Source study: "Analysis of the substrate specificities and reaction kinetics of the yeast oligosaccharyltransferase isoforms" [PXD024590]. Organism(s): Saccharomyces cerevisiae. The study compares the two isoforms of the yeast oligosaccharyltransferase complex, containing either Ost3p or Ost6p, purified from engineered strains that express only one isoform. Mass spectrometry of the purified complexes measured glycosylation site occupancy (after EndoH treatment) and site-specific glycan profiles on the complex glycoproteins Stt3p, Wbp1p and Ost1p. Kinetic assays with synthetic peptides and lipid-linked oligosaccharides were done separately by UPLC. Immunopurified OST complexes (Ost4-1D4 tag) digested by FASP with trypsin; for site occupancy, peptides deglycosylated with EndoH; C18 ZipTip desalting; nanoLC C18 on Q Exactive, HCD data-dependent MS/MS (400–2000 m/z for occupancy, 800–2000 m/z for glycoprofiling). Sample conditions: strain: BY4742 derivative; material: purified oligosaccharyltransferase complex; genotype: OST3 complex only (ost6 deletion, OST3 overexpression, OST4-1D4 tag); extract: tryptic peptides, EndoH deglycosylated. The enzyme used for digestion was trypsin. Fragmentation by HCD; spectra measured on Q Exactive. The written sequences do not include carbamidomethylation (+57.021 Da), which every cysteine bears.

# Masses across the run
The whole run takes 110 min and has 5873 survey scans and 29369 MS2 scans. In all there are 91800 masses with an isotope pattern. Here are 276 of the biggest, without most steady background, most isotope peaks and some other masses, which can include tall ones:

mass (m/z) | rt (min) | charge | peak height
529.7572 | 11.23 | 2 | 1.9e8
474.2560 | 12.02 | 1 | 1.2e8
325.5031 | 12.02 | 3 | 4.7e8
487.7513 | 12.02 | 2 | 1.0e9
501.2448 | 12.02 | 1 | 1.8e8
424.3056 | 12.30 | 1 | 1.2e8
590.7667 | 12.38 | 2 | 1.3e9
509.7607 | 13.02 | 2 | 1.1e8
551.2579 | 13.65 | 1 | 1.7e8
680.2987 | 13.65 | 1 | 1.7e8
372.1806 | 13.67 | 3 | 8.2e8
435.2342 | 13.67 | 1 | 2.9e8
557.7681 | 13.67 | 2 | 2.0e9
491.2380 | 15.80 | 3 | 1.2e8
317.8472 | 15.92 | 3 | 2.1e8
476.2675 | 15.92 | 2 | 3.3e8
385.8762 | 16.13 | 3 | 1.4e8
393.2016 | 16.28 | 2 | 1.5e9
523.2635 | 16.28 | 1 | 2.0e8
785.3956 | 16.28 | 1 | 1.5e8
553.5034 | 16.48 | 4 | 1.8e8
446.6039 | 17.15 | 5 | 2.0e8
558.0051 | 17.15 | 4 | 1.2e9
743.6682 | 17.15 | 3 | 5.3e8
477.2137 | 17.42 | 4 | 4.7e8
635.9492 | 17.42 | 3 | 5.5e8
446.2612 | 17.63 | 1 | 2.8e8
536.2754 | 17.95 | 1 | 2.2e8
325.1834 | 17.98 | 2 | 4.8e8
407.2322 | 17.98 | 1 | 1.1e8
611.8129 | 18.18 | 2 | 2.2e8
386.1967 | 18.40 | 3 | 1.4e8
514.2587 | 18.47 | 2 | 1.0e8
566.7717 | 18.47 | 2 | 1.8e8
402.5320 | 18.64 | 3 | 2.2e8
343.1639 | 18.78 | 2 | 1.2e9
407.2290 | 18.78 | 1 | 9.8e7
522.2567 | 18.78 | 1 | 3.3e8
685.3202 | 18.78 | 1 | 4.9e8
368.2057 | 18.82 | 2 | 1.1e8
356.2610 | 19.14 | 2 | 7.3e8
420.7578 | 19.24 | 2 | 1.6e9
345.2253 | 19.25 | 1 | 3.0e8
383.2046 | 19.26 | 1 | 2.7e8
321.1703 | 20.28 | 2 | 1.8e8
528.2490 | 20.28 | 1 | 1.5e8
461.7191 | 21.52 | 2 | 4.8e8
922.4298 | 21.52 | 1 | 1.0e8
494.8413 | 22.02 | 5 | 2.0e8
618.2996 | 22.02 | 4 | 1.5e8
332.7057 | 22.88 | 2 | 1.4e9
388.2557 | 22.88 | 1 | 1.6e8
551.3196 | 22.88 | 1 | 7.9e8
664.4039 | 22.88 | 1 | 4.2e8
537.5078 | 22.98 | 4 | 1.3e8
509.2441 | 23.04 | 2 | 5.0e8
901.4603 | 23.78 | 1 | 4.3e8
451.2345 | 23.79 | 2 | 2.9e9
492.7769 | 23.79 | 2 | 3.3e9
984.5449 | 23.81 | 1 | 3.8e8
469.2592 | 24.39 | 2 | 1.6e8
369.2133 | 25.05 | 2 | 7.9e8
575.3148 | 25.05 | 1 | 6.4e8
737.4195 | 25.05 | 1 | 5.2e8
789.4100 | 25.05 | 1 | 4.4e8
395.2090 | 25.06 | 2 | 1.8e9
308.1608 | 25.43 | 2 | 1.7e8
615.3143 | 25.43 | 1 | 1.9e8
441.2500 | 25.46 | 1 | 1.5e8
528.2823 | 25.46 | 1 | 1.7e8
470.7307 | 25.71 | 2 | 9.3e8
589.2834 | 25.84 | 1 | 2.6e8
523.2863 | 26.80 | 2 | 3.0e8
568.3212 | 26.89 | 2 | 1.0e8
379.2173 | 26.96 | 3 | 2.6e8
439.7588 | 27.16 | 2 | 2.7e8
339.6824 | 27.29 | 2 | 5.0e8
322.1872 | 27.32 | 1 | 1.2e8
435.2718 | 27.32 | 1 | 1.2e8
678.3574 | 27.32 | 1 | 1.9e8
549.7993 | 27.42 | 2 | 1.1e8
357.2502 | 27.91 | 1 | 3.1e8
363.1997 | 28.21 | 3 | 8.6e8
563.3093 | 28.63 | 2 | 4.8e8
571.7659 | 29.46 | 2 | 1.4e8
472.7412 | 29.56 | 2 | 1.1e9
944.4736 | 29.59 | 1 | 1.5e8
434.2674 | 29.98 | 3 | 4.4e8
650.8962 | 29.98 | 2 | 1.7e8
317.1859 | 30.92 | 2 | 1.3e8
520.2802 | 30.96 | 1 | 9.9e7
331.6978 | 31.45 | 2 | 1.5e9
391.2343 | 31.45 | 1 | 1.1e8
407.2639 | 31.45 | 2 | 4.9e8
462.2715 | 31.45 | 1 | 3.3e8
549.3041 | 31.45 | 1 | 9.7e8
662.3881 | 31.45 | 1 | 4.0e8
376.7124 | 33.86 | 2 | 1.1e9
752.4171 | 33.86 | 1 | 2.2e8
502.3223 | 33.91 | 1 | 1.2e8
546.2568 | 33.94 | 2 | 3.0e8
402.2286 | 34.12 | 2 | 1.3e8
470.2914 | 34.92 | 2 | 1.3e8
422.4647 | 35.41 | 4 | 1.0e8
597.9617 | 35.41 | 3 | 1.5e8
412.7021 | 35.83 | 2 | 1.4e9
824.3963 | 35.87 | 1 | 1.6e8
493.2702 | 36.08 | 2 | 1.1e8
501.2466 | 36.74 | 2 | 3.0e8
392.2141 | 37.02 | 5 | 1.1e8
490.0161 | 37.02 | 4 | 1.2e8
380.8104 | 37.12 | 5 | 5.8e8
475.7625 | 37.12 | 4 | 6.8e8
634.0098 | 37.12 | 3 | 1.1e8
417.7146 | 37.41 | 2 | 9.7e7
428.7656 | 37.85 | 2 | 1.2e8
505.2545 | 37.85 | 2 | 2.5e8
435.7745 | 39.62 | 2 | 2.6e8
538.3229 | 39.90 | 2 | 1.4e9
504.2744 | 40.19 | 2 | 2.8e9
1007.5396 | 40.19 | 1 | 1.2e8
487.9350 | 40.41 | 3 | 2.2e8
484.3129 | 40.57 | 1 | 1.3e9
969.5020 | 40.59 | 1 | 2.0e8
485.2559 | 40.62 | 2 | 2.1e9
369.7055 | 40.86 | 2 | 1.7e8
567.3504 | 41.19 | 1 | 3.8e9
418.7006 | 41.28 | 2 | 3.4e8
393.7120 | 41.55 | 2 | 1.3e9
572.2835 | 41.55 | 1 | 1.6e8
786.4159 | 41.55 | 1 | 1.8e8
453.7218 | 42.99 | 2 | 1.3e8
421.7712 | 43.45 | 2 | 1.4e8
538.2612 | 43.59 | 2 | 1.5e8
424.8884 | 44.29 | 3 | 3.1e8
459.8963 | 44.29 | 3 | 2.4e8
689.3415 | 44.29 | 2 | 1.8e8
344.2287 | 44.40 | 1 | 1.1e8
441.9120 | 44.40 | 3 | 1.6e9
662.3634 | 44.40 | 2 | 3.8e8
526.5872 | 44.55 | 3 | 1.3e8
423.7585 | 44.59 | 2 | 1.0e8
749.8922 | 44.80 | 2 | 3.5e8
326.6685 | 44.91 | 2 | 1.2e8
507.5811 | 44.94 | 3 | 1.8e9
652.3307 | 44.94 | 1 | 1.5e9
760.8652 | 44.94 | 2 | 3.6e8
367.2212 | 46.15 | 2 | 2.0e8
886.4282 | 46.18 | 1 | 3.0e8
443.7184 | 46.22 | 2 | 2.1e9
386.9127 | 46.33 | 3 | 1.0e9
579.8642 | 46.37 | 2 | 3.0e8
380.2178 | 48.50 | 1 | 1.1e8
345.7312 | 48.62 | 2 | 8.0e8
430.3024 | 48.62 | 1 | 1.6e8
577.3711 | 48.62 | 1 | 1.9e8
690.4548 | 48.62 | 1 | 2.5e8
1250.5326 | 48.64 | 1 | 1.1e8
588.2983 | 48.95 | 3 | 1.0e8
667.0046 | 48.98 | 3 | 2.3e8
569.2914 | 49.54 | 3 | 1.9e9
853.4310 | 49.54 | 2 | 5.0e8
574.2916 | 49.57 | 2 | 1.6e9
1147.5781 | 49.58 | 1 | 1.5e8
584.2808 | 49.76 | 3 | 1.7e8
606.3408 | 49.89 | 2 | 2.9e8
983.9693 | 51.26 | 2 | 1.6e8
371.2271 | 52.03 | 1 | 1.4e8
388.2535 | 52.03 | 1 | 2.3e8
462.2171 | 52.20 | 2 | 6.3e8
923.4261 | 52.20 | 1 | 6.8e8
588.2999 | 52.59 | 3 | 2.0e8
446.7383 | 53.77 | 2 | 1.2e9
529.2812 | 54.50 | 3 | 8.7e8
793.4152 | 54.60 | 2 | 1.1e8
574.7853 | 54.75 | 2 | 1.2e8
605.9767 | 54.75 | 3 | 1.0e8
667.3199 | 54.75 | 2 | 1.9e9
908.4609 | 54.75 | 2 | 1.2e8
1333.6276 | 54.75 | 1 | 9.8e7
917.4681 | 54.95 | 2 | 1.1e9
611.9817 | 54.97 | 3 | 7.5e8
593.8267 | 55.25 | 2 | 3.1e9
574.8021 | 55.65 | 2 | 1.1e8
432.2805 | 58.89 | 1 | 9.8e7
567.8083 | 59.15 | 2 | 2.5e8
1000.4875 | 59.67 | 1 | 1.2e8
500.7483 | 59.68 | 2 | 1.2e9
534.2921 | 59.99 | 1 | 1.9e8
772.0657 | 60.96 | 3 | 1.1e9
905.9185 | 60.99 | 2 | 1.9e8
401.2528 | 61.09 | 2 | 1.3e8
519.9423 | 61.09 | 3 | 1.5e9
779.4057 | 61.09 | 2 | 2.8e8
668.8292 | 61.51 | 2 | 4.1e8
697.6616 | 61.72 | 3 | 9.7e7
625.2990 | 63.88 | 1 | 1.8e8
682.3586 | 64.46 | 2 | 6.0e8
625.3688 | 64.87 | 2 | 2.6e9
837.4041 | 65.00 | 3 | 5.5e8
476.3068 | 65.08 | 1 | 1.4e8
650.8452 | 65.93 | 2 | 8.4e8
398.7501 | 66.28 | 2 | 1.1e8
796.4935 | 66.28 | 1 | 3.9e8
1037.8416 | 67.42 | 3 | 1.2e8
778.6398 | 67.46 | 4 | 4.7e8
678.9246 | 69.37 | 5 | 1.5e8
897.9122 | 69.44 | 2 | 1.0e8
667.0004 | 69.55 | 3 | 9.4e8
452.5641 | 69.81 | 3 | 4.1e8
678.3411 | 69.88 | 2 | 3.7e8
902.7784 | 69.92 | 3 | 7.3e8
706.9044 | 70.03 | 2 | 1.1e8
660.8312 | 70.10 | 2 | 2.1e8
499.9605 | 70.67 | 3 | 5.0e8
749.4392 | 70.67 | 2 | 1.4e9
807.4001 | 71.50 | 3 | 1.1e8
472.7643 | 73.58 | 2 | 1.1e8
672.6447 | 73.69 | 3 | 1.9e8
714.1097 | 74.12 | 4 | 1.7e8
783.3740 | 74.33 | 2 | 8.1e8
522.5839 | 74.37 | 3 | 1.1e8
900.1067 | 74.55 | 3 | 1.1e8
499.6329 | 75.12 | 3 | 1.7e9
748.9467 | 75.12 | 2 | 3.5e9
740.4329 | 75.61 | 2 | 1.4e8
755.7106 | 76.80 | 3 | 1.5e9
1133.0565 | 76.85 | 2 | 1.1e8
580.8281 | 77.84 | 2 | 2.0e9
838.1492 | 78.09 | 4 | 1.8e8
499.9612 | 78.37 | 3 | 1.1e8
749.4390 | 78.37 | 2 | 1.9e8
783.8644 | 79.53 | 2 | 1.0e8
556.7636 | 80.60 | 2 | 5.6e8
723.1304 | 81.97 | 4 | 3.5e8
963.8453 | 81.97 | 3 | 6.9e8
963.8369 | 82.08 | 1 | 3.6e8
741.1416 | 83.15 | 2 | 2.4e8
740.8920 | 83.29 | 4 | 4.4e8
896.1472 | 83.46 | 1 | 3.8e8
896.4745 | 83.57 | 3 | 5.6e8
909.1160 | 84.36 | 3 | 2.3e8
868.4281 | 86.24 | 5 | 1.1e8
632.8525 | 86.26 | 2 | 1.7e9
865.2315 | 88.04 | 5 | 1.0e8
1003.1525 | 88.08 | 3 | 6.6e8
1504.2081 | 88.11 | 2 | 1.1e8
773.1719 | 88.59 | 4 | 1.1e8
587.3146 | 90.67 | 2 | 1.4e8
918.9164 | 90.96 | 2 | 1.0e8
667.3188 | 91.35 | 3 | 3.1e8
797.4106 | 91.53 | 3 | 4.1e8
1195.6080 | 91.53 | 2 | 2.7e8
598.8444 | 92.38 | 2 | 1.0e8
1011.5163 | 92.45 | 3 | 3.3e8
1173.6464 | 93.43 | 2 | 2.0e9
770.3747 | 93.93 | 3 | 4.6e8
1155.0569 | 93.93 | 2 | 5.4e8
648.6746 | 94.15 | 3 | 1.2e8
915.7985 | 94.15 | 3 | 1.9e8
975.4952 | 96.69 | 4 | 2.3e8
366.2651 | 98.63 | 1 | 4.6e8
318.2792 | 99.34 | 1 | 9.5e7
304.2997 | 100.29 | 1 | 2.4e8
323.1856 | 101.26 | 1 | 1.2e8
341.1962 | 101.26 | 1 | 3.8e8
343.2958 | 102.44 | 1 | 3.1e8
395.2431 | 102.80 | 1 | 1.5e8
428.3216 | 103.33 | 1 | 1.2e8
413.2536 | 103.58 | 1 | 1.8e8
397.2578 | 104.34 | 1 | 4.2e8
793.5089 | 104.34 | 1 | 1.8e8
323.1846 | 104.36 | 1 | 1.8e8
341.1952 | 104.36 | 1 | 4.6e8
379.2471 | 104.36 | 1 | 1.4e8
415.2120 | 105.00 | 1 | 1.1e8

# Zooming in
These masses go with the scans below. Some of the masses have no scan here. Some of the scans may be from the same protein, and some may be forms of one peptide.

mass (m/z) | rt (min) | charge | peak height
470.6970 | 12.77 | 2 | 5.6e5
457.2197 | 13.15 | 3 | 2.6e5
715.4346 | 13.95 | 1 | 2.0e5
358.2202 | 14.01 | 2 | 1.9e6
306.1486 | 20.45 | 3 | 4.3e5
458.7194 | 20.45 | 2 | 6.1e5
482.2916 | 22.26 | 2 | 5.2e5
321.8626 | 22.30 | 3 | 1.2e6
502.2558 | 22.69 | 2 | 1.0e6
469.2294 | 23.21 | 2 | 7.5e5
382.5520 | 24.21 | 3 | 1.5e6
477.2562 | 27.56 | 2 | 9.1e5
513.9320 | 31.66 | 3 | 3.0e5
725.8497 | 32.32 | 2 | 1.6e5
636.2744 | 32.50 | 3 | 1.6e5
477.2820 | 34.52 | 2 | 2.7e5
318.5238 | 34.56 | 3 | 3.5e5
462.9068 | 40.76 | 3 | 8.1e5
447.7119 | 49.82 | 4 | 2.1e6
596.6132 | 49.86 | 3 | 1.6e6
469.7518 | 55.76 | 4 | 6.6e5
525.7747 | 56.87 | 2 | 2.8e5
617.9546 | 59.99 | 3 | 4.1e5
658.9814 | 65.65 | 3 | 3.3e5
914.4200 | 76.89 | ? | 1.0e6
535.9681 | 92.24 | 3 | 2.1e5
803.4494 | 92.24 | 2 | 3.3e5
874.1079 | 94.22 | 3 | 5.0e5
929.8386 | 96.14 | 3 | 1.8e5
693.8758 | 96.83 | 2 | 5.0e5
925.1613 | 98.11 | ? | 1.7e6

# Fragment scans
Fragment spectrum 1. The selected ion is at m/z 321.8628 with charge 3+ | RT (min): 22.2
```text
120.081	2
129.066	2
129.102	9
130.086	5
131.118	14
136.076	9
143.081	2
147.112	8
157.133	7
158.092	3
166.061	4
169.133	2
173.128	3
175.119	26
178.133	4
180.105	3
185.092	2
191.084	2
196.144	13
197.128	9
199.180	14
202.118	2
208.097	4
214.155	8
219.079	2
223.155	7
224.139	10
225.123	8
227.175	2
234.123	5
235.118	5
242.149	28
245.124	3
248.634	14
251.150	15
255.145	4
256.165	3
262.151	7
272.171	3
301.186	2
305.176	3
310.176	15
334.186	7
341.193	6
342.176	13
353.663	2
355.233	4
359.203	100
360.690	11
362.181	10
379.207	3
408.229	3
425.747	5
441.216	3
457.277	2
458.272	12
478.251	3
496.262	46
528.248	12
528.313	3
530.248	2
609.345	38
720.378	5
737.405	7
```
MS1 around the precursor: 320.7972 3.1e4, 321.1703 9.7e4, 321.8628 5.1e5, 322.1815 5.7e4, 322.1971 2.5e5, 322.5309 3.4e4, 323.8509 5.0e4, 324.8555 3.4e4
Shortlist:
- ILQLHPSR (confidence 99%)
Source protein: Low-affinity phosphate transporter PHO91 (PHO91, P27514)
Identified fragments: 175.119 [y1]; 262.151 [y2]; 359.203 [y3]; 180.105 [y3++]; 496.262 [y4]; 248.634 [y4++]; 609.345 [y5]; 305.176 [y5++]; 737.405 [y6]; 425.747 [y7++]; 227.175 [b2]; 355.233 [b3]; 158.092 [y1-NH3]; 245.124 [y2-NH3]; 341.193 [y3-H2O]; 342.176 [y3-NH3]; 478.251 [y4-H2O]; 720.378 [y6-NH3]; 360.690 [y6-NH3++]; 199.180 [a2]; 185.092 [int(PS)]; 214.155 [int(LQ-CO)]; 223.155 [int(LH-CO)]; 235.118 [int(HP)]; 242.149 [int(LQ)]; 251.150 [int(LH)]; 379.207 [int(QLH)]

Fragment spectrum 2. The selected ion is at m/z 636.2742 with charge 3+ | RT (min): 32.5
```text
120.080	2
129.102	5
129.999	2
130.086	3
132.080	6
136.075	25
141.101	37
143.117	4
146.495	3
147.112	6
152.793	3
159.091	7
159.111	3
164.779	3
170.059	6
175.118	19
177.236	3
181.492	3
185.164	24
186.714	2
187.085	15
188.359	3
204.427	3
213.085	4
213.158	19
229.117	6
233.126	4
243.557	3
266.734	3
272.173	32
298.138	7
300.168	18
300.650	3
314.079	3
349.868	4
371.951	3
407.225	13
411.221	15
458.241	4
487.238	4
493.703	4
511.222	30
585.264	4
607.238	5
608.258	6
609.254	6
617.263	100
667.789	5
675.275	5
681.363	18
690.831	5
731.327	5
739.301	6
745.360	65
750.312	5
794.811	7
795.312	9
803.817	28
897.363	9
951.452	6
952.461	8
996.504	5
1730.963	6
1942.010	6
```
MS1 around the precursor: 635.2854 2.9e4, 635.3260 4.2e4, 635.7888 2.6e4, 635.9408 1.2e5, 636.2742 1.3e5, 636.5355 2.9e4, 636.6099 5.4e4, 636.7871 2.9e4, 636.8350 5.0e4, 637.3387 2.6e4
Shortlist:
- LWEEDPDQEECSGRR via the M+1 peak (confidence 90%)
Source protein: Nucleoporin SEH1 (SEH1, P53011)
Identified fragments: 175.118 [y1]; 511.222 [y8++]; 617.263 [y10++]; 739.301 [y12++]; 803.817 [y13++]; 300.168 [b2]; 458.241 [y4-NH3]; 608.258 [y10-H2O++]; 794.811 [y13-H2O++]; 795.312 [y13-NH3++]; 272.173 [a2]; 159.091 [imm W]

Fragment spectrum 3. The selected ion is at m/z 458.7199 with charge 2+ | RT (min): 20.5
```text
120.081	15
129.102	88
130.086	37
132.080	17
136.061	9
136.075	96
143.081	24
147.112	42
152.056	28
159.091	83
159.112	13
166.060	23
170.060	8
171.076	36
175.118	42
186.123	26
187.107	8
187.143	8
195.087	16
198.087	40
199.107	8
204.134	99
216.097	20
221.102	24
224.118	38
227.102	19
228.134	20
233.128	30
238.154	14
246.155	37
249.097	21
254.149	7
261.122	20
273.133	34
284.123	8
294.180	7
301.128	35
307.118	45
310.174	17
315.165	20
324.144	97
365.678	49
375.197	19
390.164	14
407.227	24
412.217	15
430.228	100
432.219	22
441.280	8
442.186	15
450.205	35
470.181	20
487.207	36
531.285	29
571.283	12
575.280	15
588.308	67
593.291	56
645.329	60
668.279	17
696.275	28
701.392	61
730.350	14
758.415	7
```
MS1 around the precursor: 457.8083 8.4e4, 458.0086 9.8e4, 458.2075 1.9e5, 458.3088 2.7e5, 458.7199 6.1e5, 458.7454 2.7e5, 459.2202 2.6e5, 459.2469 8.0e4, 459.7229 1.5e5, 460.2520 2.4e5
Shortlist:
- WHYPEGK (confidence 98%)
Source protein: Lanosterol 14-alpha demethylase CYP51 (ERG11, P10614)
Identified fragments: 147.112 [y1]; 204.134 [y2]; 430.228 [y4]; 593.291 [y5]; 730.350 [y6]; 365.678 [y6++]; 324.144 [b2]; 487.207 [b3]; 129.102 [y1-H2O]; 130.086 [y1-NH3]; 186.123 [y2-H2O]; 187.107 [y2-NH3]; 315.165 [y3-H2O]; 412.217 [y4-H2O]; 575.280 [y5-H2O]; 450.205 [parent-NH3++]; 199.107 [int(PE-CO)]; 227.102 [int(PE)]; 233.128 [int(YP-CO)]; 261.122 [int(YP)]; 273.133 [int(HY-CO)]; 284.123 [int(PEG)]; 301.128 [int(HY)]; 390.164 [int(YPE)]; 136.075 [imm Y]; 159.091 [imm W]

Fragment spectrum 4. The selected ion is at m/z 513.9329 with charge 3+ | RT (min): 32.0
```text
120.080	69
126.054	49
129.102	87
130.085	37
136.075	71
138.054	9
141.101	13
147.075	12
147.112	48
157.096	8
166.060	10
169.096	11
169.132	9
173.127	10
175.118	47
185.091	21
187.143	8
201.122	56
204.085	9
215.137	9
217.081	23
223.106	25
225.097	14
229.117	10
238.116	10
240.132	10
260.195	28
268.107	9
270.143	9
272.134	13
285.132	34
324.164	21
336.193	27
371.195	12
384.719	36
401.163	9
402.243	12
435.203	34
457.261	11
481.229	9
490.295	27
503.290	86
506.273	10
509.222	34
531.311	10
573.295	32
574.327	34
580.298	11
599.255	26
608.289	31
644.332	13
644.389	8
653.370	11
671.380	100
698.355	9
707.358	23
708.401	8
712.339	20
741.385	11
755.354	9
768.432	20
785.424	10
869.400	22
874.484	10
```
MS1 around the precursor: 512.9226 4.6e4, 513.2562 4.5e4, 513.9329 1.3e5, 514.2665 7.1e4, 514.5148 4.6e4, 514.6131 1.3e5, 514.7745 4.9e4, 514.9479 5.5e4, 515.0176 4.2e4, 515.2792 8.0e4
Shortlist:
- FHSHVFNPATINR (confidence 99%)
Source protein: Low-affinity phosphate transporter PHO91 (PHO91, P27514)
Identified fragments: 175.118 [y1]; 402.243 [y3]; 503.290 [y4]; 574.327 [y5]; 671.380 [y6]; 336.193 [y6++]; 785.424 [y7]; 285.132 [b2]; 509.222 [b4]; 608.289 [b5]; 755.354 [b6]; 869.400 [b7]; 435.203 [b7++]; 272.134 [y2-NH3]; 653.370 [y6-H2O]; 481.229 [a4]; 580.298 [a5]; 270.143 [int(PAT)]; 324.164 [int(SHV)]; 120.080 [imm F]

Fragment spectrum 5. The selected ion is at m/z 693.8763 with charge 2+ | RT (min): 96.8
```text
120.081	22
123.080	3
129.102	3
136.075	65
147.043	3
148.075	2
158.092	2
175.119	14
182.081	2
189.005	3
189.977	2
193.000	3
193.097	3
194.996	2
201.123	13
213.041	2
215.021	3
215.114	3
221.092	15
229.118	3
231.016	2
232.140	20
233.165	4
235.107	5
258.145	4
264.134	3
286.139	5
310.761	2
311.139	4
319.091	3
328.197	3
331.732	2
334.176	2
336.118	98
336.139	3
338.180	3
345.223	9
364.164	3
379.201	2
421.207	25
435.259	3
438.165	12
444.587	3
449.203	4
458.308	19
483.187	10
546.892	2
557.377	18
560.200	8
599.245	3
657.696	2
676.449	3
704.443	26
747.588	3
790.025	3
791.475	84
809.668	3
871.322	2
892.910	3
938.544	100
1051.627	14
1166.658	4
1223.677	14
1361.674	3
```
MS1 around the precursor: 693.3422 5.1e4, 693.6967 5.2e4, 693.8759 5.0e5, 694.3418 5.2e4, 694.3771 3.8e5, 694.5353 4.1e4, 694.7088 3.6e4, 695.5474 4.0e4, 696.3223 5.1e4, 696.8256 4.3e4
Shortlist:
- YGDIFSFVLLGR (confidence 99%)
Source protein: Lanosterol 14-alpha demethylase CYP51 (ERG11, P10614)
Identified fragments: 175.119 [y1]; 232.140 [y2]; 345.223 [y3]; 458.308 [y4]; 557.377 [y5]; 704.443 [y6]; 791.475 [y7]; 938.544 [y8]; 1051.627 [y9]; 1166.658 [y10]; 1223.677 [y11]; 221.092 [b2]; 336.118 [b3]; 449.203 [b4]; 158.092 [y1-NH3]; 215.114 [y2-NH3]; 328.197 [y3-NH3]; 193.097 [a2]; 421.207 [a4]; 201.123 [int(DI-CO)]; 229.118 [int(DI)]; 235.107 [int(FS)]; 286.139 [int(GDI)]; 334.176 [int(SFV)]; 120.081 [imm F]; 136.075 [imm Y]

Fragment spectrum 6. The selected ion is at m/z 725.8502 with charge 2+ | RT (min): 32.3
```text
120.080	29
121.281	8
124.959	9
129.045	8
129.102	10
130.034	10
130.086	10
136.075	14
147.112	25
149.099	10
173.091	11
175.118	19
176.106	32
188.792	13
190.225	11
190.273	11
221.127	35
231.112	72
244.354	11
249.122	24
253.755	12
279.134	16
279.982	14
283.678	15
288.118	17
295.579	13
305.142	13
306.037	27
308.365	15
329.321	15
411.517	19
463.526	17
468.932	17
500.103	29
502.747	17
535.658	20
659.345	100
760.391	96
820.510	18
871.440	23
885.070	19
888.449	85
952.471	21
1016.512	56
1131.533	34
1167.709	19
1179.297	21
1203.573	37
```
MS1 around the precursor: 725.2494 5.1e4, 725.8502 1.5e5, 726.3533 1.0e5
Shortlist:
- FTADQQTGAENLR (confidence 99%)
Source protein: Serine/threonine-protein kinase/endoribonuclease IRE1 (IRE1, P32361)
Identified fragments: 175.118 [y1]; 659.345 [y6]; 760.391 [y7]; 888.449 [y8]; 1016.512 [y9]; 1131.533 [y10]; 249.122 [b2]; 231.112 [b2-H2O]; 221.127 [a2]; 173.091 [int(TA)]; 288.118 [int(TAD)]; 120.080 [imm F]

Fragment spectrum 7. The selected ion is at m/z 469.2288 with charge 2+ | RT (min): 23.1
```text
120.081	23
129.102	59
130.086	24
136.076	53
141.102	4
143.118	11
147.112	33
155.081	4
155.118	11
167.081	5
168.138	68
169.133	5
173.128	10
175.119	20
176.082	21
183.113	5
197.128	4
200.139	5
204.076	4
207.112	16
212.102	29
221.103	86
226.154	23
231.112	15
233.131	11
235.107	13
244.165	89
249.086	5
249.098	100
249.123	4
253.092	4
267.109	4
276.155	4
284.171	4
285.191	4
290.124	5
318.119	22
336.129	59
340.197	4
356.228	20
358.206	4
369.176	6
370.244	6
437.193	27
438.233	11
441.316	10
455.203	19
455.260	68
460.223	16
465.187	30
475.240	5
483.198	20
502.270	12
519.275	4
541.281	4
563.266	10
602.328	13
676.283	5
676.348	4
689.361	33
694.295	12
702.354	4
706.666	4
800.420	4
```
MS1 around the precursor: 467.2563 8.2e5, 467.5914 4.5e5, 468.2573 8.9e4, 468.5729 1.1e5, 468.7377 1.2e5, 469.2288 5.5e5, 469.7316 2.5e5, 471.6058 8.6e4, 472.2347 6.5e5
Shortlist:
- [Gln->pyro-Glu]-QHSFPNPK (confidence 99%)
Source protein: Glucosidase 2 subunit alpha (ROT2, P38138)
Identified fragments: 147.112 [y1]; 244.165 [y2]; 358.206 [y3]; 455.260 [y4]; 602.328 [y5]; 689.361 [y6]; 249.098 [b2]; 336.129 [b3]; 483.198 [b4]; 694.295 [b6]; 129.102 [y1-H2O]; 130.086 [y1-NH3]; 226.154 [y2-H2O]; 340.197 [y3-H2O]; 438.233 [y4-NH3]; 318.119 [b3-H2O]; 465.187 [b4-H2O]; 676.283 [b6-H2O]; 221.103 [a2]; 455.203 [a4]; 460.223 [parent-H2O++]; 207.112 [int(SF-CO)]; 212.102 [int(PN)]; 235.107 [int(SF)]; 120.081 [imm F]

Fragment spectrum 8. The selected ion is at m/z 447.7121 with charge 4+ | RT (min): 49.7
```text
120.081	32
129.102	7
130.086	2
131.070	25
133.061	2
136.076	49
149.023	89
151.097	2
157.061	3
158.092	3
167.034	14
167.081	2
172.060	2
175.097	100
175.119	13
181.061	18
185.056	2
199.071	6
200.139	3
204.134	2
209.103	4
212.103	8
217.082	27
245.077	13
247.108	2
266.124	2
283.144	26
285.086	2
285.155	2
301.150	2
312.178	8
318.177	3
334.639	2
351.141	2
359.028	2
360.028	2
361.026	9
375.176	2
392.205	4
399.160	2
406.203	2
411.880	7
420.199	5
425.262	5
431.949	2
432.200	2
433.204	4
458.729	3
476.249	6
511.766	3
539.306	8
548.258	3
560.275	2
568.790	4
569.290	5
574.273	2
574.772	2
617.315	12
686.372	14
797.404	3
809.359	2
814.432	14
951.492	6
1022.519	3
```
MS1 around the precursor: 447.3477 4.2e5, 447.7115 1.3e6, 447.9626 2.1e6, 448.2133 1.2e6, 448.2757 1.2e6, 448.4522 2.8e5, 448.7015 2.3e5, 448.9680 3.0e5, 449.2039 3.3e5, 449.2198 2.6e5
Shortlist:
- DEYFPNAHQFNIHR (confidence 99%)
Source protein: Lanosterol 14-alpha demethylase CYP51 (ERG11, P10614)
Identified fragments: 175.119 [y1]; 312.178 [y2]; 425.262 [y3]; 539.306 [y4]; 686.372 [y5]; 814.432 [y6]; 951.492 [y7]; 476.249 [y7++]; 1022.519 [y8]; 511.766 [y8++]; 568.790 [y9++]; 617.315 [y10++]; 411.880 [y10+++]; 245.077 [b2]; 158.092 [y1-NH3]; 797.404 [y6-NH3]; 560.275 [y9-NH3++]; 217.082 [a2]; 420.199 [int(PNAH)]; 548.258 [int(PNAHQ)]; 120.081 [imm F]; 136.076 [imm Y]; 569.290 [y9++ 13C]

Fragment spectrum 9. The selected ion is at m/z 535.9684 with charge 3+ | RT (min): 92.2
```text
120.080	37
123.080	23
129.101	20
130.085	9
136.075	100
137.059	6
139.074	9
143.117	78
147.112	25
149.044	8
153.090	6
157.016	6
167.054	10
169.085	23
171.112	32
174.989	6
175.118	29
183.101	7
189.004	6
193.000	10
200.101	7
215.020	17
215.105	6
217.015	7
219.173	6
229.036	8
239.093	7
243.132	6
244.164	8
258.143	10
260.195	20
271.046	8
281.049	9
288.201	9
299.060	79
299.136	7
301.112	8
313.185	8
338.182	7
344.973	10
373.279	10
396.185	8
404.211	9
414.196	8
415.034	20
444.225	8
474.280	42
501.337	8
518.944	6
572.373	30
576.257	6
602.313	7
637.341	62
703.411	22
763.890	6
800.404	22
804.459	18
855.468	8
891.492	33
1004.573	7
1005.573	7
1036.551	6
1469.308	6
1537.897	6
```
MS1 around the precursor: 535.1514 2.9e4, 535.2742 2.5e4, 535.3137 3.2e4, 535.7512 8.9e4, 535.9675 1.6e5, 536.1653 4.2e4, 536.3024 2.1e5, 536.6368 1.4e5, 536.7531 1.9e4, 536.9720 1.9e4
Shortlist:
- AVSSSGLLSTMAQLIK (confidence 99%)
Source protein: Low-affinity phosphate transporter PHO91 (PHO91, P27514)
Identified fragments: 147.112 [y1]; 260.195 [y2]; 373.279 [y3]; 501.337 [y4]; 572.373 [y5]; 703.411 [y6]; 804.459 [y7]; 891.492 [y8]; 1004.573 [y9]; 171.112 [b2]; 258.143 [b3]; 602.313 [b7]; 129.101 [y1-H2O]; 130.085 [y1-NH3]; 414.196 [b5-H2O]; 143.117 [a2]; 313.185 [int(AQL)]; 444.225 [int(MAQL)]; 1005.573 [y9 13C]

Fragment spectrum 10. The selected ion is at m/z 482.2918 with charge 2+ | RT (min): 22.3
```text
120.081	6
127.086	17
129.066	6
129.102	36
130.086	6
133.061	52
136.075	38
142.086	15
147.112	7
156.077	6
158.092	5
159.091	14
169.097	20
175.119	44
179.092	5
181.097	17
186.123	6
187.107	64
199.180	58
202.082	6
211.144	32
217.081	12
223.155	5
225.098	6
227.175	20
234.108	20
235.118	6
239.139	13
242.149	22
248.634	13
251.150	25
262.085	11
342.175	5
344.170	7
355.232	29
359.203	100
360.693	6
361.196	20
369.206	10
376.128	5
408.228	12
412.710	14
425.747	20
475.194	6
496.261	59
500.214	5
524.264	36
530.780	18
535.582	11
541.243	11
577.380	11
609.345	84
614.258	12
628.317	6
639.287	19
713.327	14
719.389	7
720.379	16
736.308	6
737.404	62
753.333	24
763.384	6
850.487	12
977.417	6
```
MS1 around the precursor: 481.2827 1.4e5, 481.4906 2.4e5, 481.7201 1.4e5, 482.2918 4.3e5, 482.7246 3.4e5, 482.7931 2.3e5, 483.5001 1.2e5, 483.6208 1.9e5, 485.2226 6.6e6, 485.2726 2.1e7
Same neutral mass as scan 1, in a different charge state and at about the same time. Shared peaks include that scan's b3, y1, y3, y4, y4++, y5, y6 and y7++.
Shortlist:
- ILQLHPSR (confidence 99%)
Source protein: Low-affinity phosphate transporter PHO91 (PHO91, P27514)
Identified fragments: 175.119 [y1]; 359.203 [y3]; 496.261 [y4]; 248.634 [y4++]; 609.345 [y5]; 737.404 [y6]; 369.206 [y6++]; 850.487 [y7]; 425.747 [y7++]; 227.175 [b2]; 355.232 [b3]; 158.092 [y1-NH3]; 342.175 [y3-NH3]; 719.389 [y6-H2O]; 720.379 [y6-NH3]; 360.693 [y6-NH3++]; 199.180 [a2]; 223.155 [int(LH-CO)]; 235.118 [int(HP)]; 242.149 [int(LQ)]; 251.150 [int(LH)]

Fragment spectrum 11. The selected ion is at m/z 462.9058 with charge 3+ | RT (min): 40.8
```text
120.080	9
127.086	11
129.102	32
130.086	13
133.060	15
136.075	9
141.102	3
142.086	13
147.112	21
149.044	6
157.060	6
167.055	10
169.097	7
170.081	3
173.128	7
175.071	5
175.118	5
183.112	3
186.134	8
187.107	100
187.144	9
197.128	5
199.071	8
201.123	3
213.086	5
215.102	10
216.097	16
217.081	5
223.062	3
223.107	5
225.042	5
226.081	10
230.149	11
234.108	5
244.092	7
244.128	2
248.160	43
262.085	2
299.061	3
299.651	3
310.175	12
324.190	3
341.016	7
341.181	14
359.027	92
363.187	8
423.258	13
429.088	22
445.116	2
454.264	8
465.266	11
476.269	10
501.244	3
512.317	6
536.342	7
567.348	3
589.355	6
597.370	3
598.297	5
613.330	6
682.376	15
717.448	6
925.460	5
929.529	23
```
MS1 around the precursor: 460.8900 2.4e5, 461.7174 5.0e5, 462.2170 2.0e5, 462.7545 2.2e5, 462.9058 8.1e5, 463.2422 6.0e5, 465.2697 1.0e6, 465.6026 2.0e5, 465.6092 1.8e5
Shortlist:
- DVNEPDKILDTK (confidence 90%)
Source protein: Vacuolar cation-transporting ATPase YPK9 (YPK9, Q12697)
Identified fragments: 147.112 [y1]; 248.160 [y2]; 363.187 [y3]; 476.269 [y4]; 589.355 [y5]; 717.448 [y6]; 929.529 [y8]; 465.266 [y8++]; 215.102 [b2]; 129.102 [y1-H2O]; 130.086 [y1-NH3]; 230.149 [y2-H2O]; 187.107 [a2]; 341.181 [int(PDK)]; 454.264 [int(PDKI)]; 567.348 [int(PDKIL)]; 682.376 [int(PDKILD)]

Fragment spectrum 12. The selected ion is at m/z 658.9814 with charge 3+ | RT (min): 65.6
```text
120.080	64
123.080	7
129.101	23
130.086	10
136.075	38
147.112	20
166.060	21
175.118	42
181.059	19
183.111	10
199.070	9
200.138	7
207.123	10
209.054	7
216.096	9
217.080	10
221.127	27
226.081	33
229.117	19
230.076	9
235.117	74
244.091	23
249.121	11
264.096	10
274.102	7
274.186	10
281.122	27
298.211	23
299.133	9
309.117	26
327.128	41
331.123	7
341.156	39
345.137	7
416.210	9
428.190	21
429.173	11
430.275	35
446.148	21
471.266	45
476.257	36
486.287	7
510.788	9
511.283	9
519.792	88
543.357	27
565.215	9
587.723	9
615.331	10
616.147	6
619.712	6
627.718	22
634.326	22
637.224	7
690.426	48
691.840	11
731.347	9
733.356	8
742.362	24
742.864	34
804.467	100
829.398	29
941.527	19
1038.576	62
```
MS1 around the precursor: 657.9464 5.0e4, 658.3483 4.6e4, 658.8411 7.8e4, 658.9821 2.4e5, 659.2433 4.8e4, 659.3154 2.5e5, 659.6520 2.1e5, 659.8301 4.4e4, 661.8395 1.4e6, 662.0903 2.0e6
Shortlist:
- ENTFTDNDPHNFLGVVR (confidence 99%)
Source protein: Vacuolar cation-transporting ATPase YPK9 (YPK9, Q12697)
Identified fragments: 175.118 [y1]; 274.186 [y2]; 430.275 [y4]; 543.357 [y5]; 690.426 [y6]; 804.467 [y7]; 941.527 [y8]; 471.266 [y8++]; 1038.576 [y9]; 519.792 [y9++]; 634.326 [y11++]; 691.840 [y12++]; 742.362 [y13++]; 244.091 [b2]; 345.137 [b3]; 511.283 [y9-NH3++]; 733.356 [y13-H2O++]; 226.081 [b2-H2O]; 327.128 [b3-H2O]; 216.096 [a2]; 199.070 [int(TD-H2O)]; 207.123 [int(PH-CO)]; 217.080 [int(TD)]; 221.127 [int(TF-CO)]; 230.076 [int(DN)]; 235.117 [int(PH)]; 249.121 [int(TF)]; 331.123 [int(TDN)]; 446.148 [int(TDND)]; 120.080 [imm F]; 742.864 [y13++ 13C]

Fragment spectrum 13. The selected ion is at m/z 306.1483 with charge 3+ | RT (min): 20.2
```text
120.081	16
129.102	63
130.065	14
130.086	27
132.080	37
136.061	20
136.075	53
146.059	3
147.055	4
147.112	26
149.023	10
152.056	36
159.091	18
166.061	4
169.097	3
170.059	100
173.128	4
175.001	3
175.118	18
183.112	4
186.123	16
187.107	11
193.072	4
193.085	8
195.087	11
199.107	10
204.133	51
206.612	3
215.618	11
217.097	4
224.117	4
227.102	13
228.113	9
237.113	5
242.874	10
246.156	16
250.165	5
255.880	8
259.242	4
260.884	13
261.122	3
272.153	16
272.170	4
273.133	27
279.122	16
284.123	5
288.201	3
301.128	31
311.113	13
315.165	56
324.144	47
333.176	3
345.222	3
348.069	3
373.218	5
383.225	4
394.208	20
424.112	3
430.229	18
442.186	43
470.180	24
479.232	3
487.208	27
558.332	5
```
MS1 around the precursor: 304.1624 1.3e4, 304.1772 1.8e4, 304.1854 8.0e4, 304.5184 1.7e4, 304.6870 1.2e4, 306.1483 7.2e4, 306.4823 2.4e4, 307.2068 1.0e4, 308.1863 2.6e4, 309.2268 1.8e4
The same neutral mass as scan 3, at another charge and at about the same time. Shared peaks include that scan's b2, b3, y1, y2 and y4.
Shortlist:
- WHYPEGK (confidence 99%)
Source protein: Lanosterol 14-alpha demethylase CYP51 (ERG11, P10614)
Identified fragments: 147.112 [y1]; 204.133 [y2]; 333.176 [y3]; 430.229 [y4]; 215.618 [y4++]; 324.144 [b2]; 487.208 [b3]; 129.102 [y1-H2O]; 130.086 [y1-NH3]; 186.123 [y2-H2O]; 187.107 [y2-NH3]; 315.165 [y3-H2O]; 206.612 [y4-H2O++]; 284.123 [int(PEG)]; 136.075 [imm Y]; 159.091 [imm W]

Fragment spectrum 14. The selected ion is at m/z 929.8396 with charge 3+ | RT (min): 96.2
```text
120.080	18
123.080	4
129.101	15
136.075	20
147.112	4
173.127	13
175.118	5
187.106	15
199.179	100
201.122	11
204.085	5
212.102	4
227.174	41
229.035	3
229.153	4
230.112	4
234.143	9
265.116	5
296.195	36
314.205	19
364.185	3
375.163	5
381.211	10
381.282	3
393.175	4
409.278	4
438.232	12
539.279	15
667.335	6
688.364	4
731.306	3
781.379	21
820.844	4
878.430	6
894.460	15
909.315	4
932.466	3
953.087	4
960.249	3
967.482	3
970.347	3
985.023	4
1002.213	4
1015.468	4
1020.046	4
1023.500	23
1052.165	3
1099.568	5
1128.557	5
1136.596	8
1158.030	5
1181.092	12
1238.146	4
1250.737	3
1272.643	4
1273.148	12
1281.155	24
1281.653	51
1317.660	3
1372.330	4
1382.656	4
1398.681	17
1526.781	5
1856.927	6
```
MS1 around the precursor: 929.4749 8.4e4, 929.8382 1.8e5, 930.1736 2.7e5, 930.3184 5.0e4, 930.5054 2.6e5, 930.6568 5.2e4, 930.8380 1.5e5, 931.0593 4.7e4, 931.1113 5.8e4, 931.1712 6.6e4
Shortlist:
- LISIYTQLSELKDFIELNQTGFSK (confidence 90%)
Source protein: Low-affinity phosphate transporter PHO91 (PHO91, P27514)
Identified fragments: 147.112 [y1]; 234.143 [y2]; 381.211 [y3]; 438.232 [y4]; 539.279 [y5]; 667.335 [y6]; 781.379 [y7]; 894.460 [y8]; 1023.500 [y9]; 1136.596 [y10]; 1398.681 [y12]; 1526.781 [y13]; 1099.568 [y19++]; 1181.092 [y20++]; 1281.155 [y22++]; 227.174 [b2]; 314.205 [b3]; 129.101 [y1-H2O]; 364.185 [y3-NH3]; 1272.643 [y22-NH3++]; 296.195 [b3-H2O]; 409.278 [b4-H2O]; 199.179 [a2]; 173.127 [int(IS-CO)]; 201.122 [int(IS)]; 212.102 [int(TQ-H2O)]; 230.112 [int(TQ)]; 265.116 [int(YT)]; 375.163 [int(YTQ-H2O)]; 393.175 [int(YTQ)]; 120.080 [imm F]; 136.075 [imm Y]; 1281.653 [y22++ 13C]

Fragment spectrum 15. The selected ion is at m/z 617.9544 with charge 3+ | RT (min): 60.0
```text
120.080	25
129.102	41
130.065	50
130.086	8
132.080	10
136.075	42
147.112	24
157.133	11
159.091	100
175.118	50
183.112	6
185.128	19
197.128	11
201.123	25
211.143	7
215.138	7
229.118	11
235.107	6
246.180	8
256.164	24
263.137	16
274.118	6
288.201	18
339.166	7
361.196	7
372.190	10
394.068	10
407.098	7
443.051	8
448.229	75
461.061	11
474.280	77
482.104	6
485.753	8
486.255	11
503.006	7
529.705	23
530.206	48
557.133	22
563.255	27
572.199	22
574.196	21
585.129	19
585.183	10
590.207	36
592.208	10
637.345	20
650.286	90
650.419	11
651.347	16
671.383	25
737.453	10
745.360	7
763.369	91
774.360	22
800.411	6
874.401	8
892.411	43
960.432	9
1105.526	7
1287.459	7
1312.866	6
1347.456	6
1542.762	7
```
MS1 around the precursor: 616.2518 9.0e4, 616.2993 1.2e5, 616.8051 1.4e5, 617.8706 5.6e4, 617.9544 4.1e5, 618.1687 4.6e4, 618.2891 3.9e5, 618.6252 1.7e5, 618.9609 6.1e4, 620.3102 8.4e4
Shortlist:
- LDKDTSNWELSDSWR (confidence 99%)
Source protein: Nucleoporin SEH1 (SEH1, P53011)
Identified fragments: 175.118 [y1]; 361.196 [y2]; 448.229 [y3]; 563.255 [y4]; 650.286 [y5]; 763.369 [y6]; 892.411 [y7]; 229.118 [b2]; 774.360 [b7]; 960.432 [b8]; 745.360 [y6-H2O]; 874.401 [y7-H2O]; 201.123 [a2]; 274.118 [int(SW)]; 159.091 [imm W]

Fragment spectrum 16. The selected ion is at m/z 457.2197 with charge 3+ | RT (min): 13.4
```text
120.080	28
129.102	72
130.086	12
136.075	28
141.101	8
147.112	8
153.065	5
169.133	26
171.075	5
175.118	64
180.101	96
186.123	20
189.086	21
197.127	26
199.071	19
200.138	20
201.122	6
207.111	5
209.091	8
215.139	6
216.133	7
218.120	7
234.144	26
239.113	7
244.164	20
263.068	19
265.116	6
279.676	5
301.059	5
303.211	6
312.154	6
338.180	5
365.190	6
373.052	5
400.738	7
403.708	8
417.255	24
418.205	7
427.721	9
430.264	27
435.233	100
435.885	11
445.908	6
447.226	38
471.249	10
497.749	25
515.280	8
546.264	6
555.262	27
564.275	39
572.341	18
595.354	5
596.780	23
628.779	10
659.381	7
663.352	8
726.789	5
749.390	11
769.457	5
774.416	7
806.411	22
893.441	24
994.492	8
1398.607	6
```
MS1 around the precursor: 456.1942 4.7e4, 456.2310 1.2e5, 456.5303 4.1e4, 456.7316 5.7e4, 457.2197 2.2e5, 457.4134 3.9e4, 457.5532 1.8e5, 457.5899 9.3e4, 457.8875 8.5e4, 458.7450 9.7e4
Shortlist:
- LM[Oxidation]DTSGGKEPYR (confidence 99%)
Source protein: Glucosidase 2 subunit alpha (ROT2, P38138)
Identified fragments: 175.118 [y1]; 338.180 [y2]; 435.233 [y3]; 218.120 [y3++]; 564.275 [y4]; 749.390 [y6]; 806.411 [y7]; 403.708 [y7++]; 893.441 [y8]; 447.226 [y8++]; 994.492 [y9]; 497.749 [y9++]; 555.262 [y10++]; 628.779 [y11++]; 418.205 [y3-NH3]; 546.264 [y4-H2O]; 596.780 [y11-CH4SO++]; 197.127 [b2-CH4SO]; 312.154 [b3-CH4SO]; 435.885 [parent-CH4SO+++]; 136.075 [imm Y]

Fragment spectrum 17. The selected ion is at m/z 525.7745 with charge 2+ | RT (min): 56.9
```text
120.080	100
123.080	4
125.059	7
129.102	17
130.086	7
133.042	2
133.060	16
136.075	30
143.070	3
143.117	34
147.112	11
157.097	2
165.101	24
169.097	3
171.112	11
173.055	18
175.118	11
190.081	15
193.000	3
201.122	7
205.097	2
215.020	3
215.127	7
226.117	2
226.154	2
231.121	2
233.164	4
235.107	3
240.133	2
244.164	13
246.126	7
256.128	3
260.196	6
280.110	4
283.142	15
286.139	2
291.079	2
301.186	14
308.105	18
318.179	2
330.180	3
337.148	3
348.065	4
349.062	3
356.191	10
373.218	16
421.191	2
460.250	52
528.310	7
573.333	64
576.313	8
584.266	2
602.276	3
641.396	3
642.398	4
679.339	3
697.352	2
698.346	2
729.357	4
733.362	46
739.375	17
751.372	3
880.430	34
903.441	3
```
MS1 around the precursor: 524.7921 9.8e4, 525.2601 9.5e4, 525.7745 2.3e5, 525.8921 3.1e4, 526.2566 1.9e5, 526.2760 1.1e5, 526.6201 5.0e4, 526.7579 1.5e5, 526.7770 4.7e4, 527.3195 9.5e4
Shortlist:
- GIFCISPTR (confidence 99%)
Source protein: Vacuolar cation-transporting ATPase YPK9 (YPK9, Q12697)
Identified fragments: 175.118 [y1]; 373.218 [y3]; 460.250 [y4]; 573.333 [y5]; 733.362 [y6]; 880.430 [y7]; 171.112 [b2]; 318.179 [b3]; 356.191 [y3-NH3]; 143.117 [a2]; 201.122 [int(IS)]; 280.110 [int(FC-CO)]; 286.139 [int(SPT)]; 308.105 [int(FC)]; 421.191 [int(IFC)]; 120.080 [imm F]; 133.042 [imm C(cam)]

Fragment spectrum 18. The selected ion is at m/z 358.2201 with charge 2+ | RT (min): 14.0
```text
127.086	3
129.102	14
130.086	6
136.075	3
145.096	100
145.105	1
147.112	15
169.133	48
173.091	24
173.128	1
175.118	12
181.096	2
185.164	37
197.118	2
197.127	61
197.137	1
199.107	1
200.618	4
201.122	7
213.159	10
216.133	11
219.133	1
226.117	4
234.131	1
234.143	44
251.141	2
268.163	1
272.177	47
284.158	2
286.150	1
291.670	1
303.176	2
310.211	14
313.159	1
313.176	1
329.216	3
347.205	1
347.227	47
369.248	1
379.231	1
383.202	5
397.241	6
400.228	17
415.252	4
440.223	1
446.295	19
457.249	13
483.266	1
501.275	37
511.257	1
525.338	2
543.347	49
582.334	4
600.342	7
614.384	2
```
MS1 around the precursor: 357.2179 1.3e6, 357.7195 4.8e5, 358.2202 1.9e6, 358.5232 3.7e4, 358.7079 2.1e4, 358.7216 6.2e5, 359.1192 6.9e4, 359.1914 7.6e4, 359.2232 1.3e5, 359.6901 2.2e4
Shortlist:
- TAPVISK (confidence 99%)
Source protein: Protein YSY6 (YSY6, P38374)
Identified fragments: 147.112 [y1]; 234.143 [y2]; 347.227 [y3]; 446.295 [y4]; 543.347 [y5]; 272.177 [y5++]; 614.384 [y6]; 173.091 [b2]; 129.102 [y1-H2O]; 130.086 [y1-NH3]; 216.133 [y2-H2O]; 329.216 [y3-H2O]; 525.338 [y5-H2O]; 145.096 [a2]; 169.133 [int(PV-CO)]; 173.128 [int(IS-CO)]; 185.164 [int(VI-CO)]; 197.127 [int(PV)]; 201.122 [int(IS)]; 213.159 [int(VI)]; 268.163 [int(APV)]; 310.211 [int(PVI)]; 397.241 [int(PVIS)]

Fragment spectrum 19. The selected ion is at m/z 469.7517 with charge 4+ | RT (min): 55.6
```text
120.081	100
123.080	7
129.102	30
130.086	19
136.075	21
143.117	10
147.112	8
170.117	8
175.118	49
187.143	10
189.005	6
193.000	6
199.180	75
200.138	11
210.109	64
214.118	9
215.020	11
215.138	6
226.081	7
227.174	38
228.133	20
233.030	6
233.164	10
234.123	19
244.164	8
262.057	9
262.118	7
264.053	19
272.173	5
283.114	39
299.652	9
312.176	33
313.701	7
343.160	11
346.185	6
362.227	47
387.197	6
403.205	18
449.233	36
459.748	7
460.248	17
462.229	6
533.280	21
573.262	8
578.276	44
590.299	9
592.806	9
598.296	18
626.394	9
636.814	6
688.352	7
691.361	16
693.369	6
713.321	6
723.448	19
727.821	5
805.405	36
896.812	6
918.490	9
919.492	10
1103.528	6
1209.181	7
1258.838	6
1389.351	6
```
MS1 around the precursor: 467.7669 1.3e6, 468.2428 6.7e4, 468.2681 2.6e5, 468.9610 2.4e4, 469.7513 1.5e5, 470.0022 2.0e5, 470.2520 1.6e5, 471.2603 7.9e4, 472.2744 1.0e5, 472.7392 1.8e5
Shortlist:
- LIVNEQNFLNIEHHR (confidence 99%)
Source protein: Glucosidase 2 subunit alpha (ROT2, P38138)
Identified fragments: 175.118 [y1]; 312.176 [y2]; 449.233 [y3]; 578.276 [y4]; 691.361 [y5]; 346.185 [y5++]; 805.405 [y6]; 403.205 [y6++]; 918.490 [y7]; 459.748 [y7++]; 533.280 [y8++]; 590.299 [y9++]; 227.174 [b2]; 199.180 [a2]; 200.138 [int(LN-CO)]; 214.118 [int(VN)]; 228.133 [int(LN)]; 234.123 [int(NF-CO)]; 262.118 [int(NF)]; 343.160 [int(VNE)]; 120.081 [imm F]; 919.492 [y7 13C]

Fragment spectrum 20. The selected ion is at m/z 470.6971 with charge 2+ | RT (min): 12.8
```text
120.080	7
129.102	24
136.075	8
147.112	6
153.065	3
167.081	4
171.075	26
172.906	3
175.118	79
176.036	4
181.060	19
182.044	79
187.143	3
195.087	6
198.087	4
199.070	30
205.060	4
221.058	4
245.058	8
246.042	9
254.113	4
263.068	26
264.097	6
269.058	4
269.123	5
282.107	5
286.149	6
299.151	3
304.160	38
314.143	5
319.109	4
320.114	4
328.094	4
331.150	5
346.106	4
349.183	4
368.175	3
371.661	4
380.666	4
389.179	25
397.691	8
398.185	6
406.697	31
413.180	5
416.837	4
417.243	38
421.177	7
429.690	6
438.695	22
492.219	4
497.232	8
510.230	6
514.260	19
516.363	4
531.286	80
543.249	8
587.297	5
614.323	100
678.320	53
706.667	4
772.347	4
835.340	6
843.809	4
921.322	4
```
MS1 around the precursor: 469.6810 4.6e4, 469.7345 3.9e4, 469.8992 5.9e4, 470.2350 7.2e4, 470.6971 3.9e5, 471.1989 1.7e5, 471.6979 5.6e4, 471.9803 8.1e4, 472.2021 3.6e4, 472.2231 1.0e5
Shortlist:
- DM[Oxidation]M[Oxidation]NLER (confidence 99%)
Source protein: Low-affinity phosphate transporter PHO91 (PHO91, P27514)
Identified fragments: 175.118 [y1]; 304.160 [y2]; 417.243 [y3]; 531.286 [y4]; 678.320 [y5]; 413.180 [y6++]; 263.068 [b2]; 286.149 [y2-H2O]; 514.260 [y4-NH3]; 614.323 [y5-CH4SO]; 331.150 [y5-NH3++]; 199.070 [b2-CH4SO]; 245.058 [b2-H2O]; 346.106 [b3-CH4SO]; 438.695 [parent-CH4SO++]

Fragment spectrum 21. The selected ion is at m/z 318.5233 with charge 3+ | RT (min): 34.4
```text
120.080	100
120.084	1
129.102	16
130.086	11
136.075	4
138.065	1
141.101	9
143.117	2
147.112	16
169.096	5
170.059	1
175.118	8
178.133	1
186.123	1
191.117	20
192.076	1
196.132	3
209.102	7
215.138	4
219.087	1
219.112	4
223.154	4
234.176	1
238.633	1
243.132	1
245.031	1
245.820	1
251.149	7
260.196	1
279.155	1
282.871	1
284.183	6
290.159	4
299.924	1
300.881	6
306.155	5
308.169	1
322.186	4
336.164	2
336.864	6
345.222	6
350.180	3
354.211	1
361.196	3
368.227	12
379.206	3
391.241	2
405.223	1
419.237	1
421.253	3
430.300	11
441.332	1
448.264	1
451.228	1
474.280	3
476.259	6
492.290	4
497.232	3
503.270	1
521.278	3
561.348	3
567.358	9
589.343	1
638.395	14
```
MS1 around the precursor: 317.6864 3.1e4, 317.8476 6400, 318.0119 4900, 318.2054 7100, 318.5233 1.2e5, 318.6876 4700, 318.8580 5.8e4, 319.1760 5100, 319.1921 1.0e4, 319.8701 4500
Shortlist:
- FAPAHLGLK (confidence 99%)
Source protein: Nucleoporin SEH1 (SEH1, P53011)
Identified fragments: 147.112 [y1]; 260.196 [y2]; 430.300 [y4]; 567.358 [y5]; 284.183 [y5++]; 638.395 [y6]; 368.227 [y7++]; 245.820 [y7+++]; 219.112 [b2]; 129.102 [y1-H2O]; 130.086 [y1-NH3]; 191.117 [a2]; 141.101 [int(AP-CO)]; 169.096 [int(AP)]; 209.102 [int(AH)]; 223.154 [int(HL-CO)]; 251.149 [int(HL)]; 306.155 [int(PAH)]; 308.169 [int(HLG)]; 322.186 [int(AHL)]; 379.206 [int(AHLG)]; 419.237 [int(PAHL)]; 421.253 [int(HLGL)]; 476.259 [int(PAHLG)]; 589.343 [int(PAHLGL)]; 120.080 [imm F]

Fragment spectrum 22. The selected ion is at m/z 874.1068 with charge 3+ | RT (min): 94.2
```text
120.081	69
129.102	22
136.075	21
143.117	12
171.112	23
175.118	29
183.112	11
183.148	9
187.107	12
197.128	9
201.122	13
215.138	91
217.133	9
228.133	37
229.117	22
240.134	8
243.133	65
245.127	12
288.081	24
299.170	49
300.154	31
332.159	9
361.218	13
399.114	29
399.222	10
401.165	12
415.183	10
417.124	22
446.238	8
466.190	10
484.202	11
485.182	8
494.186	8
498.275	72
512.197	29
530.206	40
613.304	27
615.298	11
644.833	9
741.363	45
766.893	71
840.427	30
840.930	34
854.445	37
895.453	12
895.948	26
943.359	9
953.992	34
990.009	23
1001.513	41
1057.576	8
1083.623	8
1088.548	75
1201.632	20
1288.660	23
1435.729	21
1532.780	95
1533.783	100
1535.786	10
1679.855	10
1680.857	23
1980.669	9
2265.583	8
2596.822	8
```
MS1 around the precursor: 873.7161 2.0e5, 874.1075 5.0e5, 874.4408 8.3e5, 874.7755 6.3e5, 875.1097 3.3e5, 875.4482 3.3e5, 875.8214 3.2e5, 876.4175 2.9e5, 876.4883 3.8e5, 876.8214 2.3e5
Shortlist:
- LEGDDIAVQFPFSLSFLQDHSVR (confidence 99%)
Source protein: Glucosidase 2 subunit alpha (ROT2, P38138)
Identified fragments: 175.118 [y1]; 361.218 [y3]; 498.275 [y4]; 613.304 [y5]; 741.363 [y6]; 854.445 [y7]; 1001.513 [y8]; 1088.548 [y9]; 1201.632 [y10]; 1288.660 [y11]; 644.833 [y11++]; 1435.729 [y12]; 766.893 [y13++]; 1679.855 [y14]; 840.427 [y14++]; 953.992 [y16++]; 243.133 [b2]; 300.154 [b3]; 415.183 [b4]; 530.206 [b5]; 895.453 [y15-H2O++]; 895.948 [y15-NH3++]; 512.197 [b5-H2O]; 215.138 [a2]; 143.117 [int(AV-CO)]; 171.112 [int(AV)]; 183.112 [int(SL-H2O)]; 187.107 [int(SV)]; 201.122 [int(SL)]; 217.133 [int(FP-CO)]; 228.133 [int(VQ)]; 229.117 [int(DI)]; 245.127 [int(FP)]; 288.081 [int(GDD)]; 299.170 [int(AVQ)]; 332.159 [int(PFS)]; 399.222 [int(DIAV)]; 401.165 [int(GDDI)]; 417.124 [int(EGDD)]; 446.238 [int(AVQF)]; 120.081 [imm F]; 840.930 [y14++ 13C]

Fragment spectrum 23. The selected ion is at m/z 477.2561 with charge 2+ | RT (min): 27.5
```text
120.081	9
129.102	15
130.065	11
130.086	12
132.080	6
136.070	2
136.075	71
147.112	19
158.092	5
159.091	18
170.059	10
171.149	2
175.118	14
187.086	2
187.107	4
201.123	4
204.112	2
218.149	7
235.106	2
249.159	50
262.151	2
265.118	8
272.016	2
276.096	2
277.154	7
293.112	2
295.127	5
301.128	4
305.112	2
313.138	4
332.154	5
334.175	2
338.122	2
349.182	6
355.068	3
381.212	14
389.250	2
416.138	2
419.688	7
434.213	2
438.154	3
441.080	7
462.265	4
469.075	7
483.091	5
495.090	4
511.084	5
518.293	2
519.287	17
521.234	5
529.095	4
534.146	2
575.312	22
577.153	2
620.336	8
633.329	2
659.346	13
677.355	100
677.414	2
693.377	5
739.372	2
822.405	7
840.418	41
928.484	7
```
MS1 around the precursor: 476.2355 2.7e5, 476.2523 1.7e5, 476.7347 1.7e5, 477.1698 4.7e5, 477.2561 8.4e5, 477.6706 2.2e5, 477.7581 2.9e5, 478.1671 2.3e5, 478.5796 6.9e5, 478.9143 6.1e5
Shortlist:
- IYGTGLSSR (confidence 99%)
Source protein: Vacuolar cation-transporting ATPase YPK9 (YPK9, Q12697)
Identified fragments: 175.118 [y1]; 262.151 [y2]; 349.182 [y3]; 462.265 [y4]; 519.287 [y5]; 620.336 [y6]; 677.355 [y7]; 840.418 [y8]; 277.154 [b2]; 334.175 [b3]; 158.092 [y1-NH3]; 332.154 [y3-NH3]; 659.346 [y7-H2O]; 822.405 [y8-H2O]; 249.159 [a2]; 201.123 [int(LS)]; 136.075 [imm Y]

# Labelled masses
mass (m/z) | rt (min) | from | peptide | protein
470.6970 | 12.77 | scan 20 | DM[Oxidation]M[Oxidation]NLER | PHO91
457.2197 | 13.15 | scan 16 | LM[Oxidation]DTSGGKEPYR | ROT2
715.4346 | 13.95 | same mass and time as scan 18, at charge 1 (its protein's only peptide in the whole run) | TAPVISK | YSY6 (rests on one peptide)
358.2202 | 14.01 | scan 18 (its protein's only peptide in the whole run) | TAPVISK | YSY6 (rests on one peptide)
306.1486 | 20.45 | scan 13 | WHYPEGK | ERG11
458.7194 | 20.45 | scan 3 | WHYPEGK | ERG11
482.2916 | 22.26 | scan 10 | ILQLHPSR | PHO91
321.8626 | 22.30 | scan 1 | ILQLHPSR | PHO91
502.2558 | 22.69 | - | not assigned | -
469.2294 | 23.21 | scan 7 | [Gln->pyro-Glu]-QHSFPNPK | ROT2
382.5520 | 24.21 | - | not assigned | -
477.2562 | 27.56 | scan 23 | IYGTGLSSR | YPK9
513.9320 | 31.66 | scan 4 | FHSHVFNPATINR | PHO91
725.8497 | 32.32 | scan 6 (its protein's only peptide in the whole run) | FTADQQTGAENLR | IRE1 (rests on one peptide)
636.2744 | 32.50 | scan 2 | LWEEDPDQEECSGRR via the M+1 peak | SEH1
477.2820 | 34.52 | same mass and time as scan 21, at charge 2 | FAPAHLGLK | SEH1
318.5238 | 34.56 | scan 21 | FAPAHLGLK | SEH1
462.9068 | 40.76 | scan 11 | DVNEPDKILDTK | YPK9
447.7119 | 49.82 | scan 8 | DEYFPNAHQFNIHR | ERG11
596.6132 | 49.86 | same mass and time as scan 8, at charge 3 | DEYFPNAHQFNIHR | ERG11
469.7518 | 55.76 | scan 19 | LIVNEQNFLNIEHHR | ROT2
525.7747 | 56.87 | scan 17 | GIFCISPTR | YPK9
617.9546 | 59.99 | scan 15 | LDKDTSNWELSDSWR | SEH1
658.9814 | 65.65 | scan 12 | ENTFTDNDPHNFLGVVR | YPK9
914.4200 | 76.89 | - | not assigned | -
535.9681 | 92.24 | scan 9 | AVSSSGLLSTMAQLIK | PHO91
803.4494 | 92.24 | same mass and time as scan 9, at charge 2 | AVSSSGLLSTMAQLIK | PHO91
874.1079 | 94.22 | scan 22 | LEGDDIAVQFPFSLSFLQDHSVR | ROT2
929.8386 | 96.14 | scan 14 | LISIYTQLSELKDFIELNQTGFSK | PHO91
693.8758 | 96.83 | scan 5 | YGDIFSFVLLGR | ERG11
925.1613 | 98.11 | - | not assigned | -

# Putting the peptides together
- Scans 1, 4, 9, 10, 14 and 20: 5 peptides of Low-affinity phosphate transporter PHO91 (PHO91, P27514). These scans cover residues 214-237, 260-272, 353-359, 672-679 and 755-770 of its 894 residues.
- Scans 2, 15 and 21: 3 peptides of Nucleoporin SEH1 (SEH1, P53011). These scans cover residues 38-52, 83-97 and 116-124 of its 349 residues.
- Scans 3, 5, 8 and 13: 3 peptides of Lanosterol 14-alpha demethylase CYP51 (ERG11, P10614). These scans cover residues 87-98, 417-430 and 493-499 of its 530 residues.
- Scans 7, 16, 19 and 22: 4 peptides of Glucosidase 2 subunit alpha (ROT2, P38138). These scans cover residues 80-102, 207-221, 283-294 and 439-446 of its 954 residues.
- Scans 11, 12, 17 and 23: 4 peptides of Vacuolar cation-transporting ATPase YPK9 (YPK9, Q12697). These scans cover residues 155-163, 760-768, 914-930 and 1095-1106 of its 1472 residues.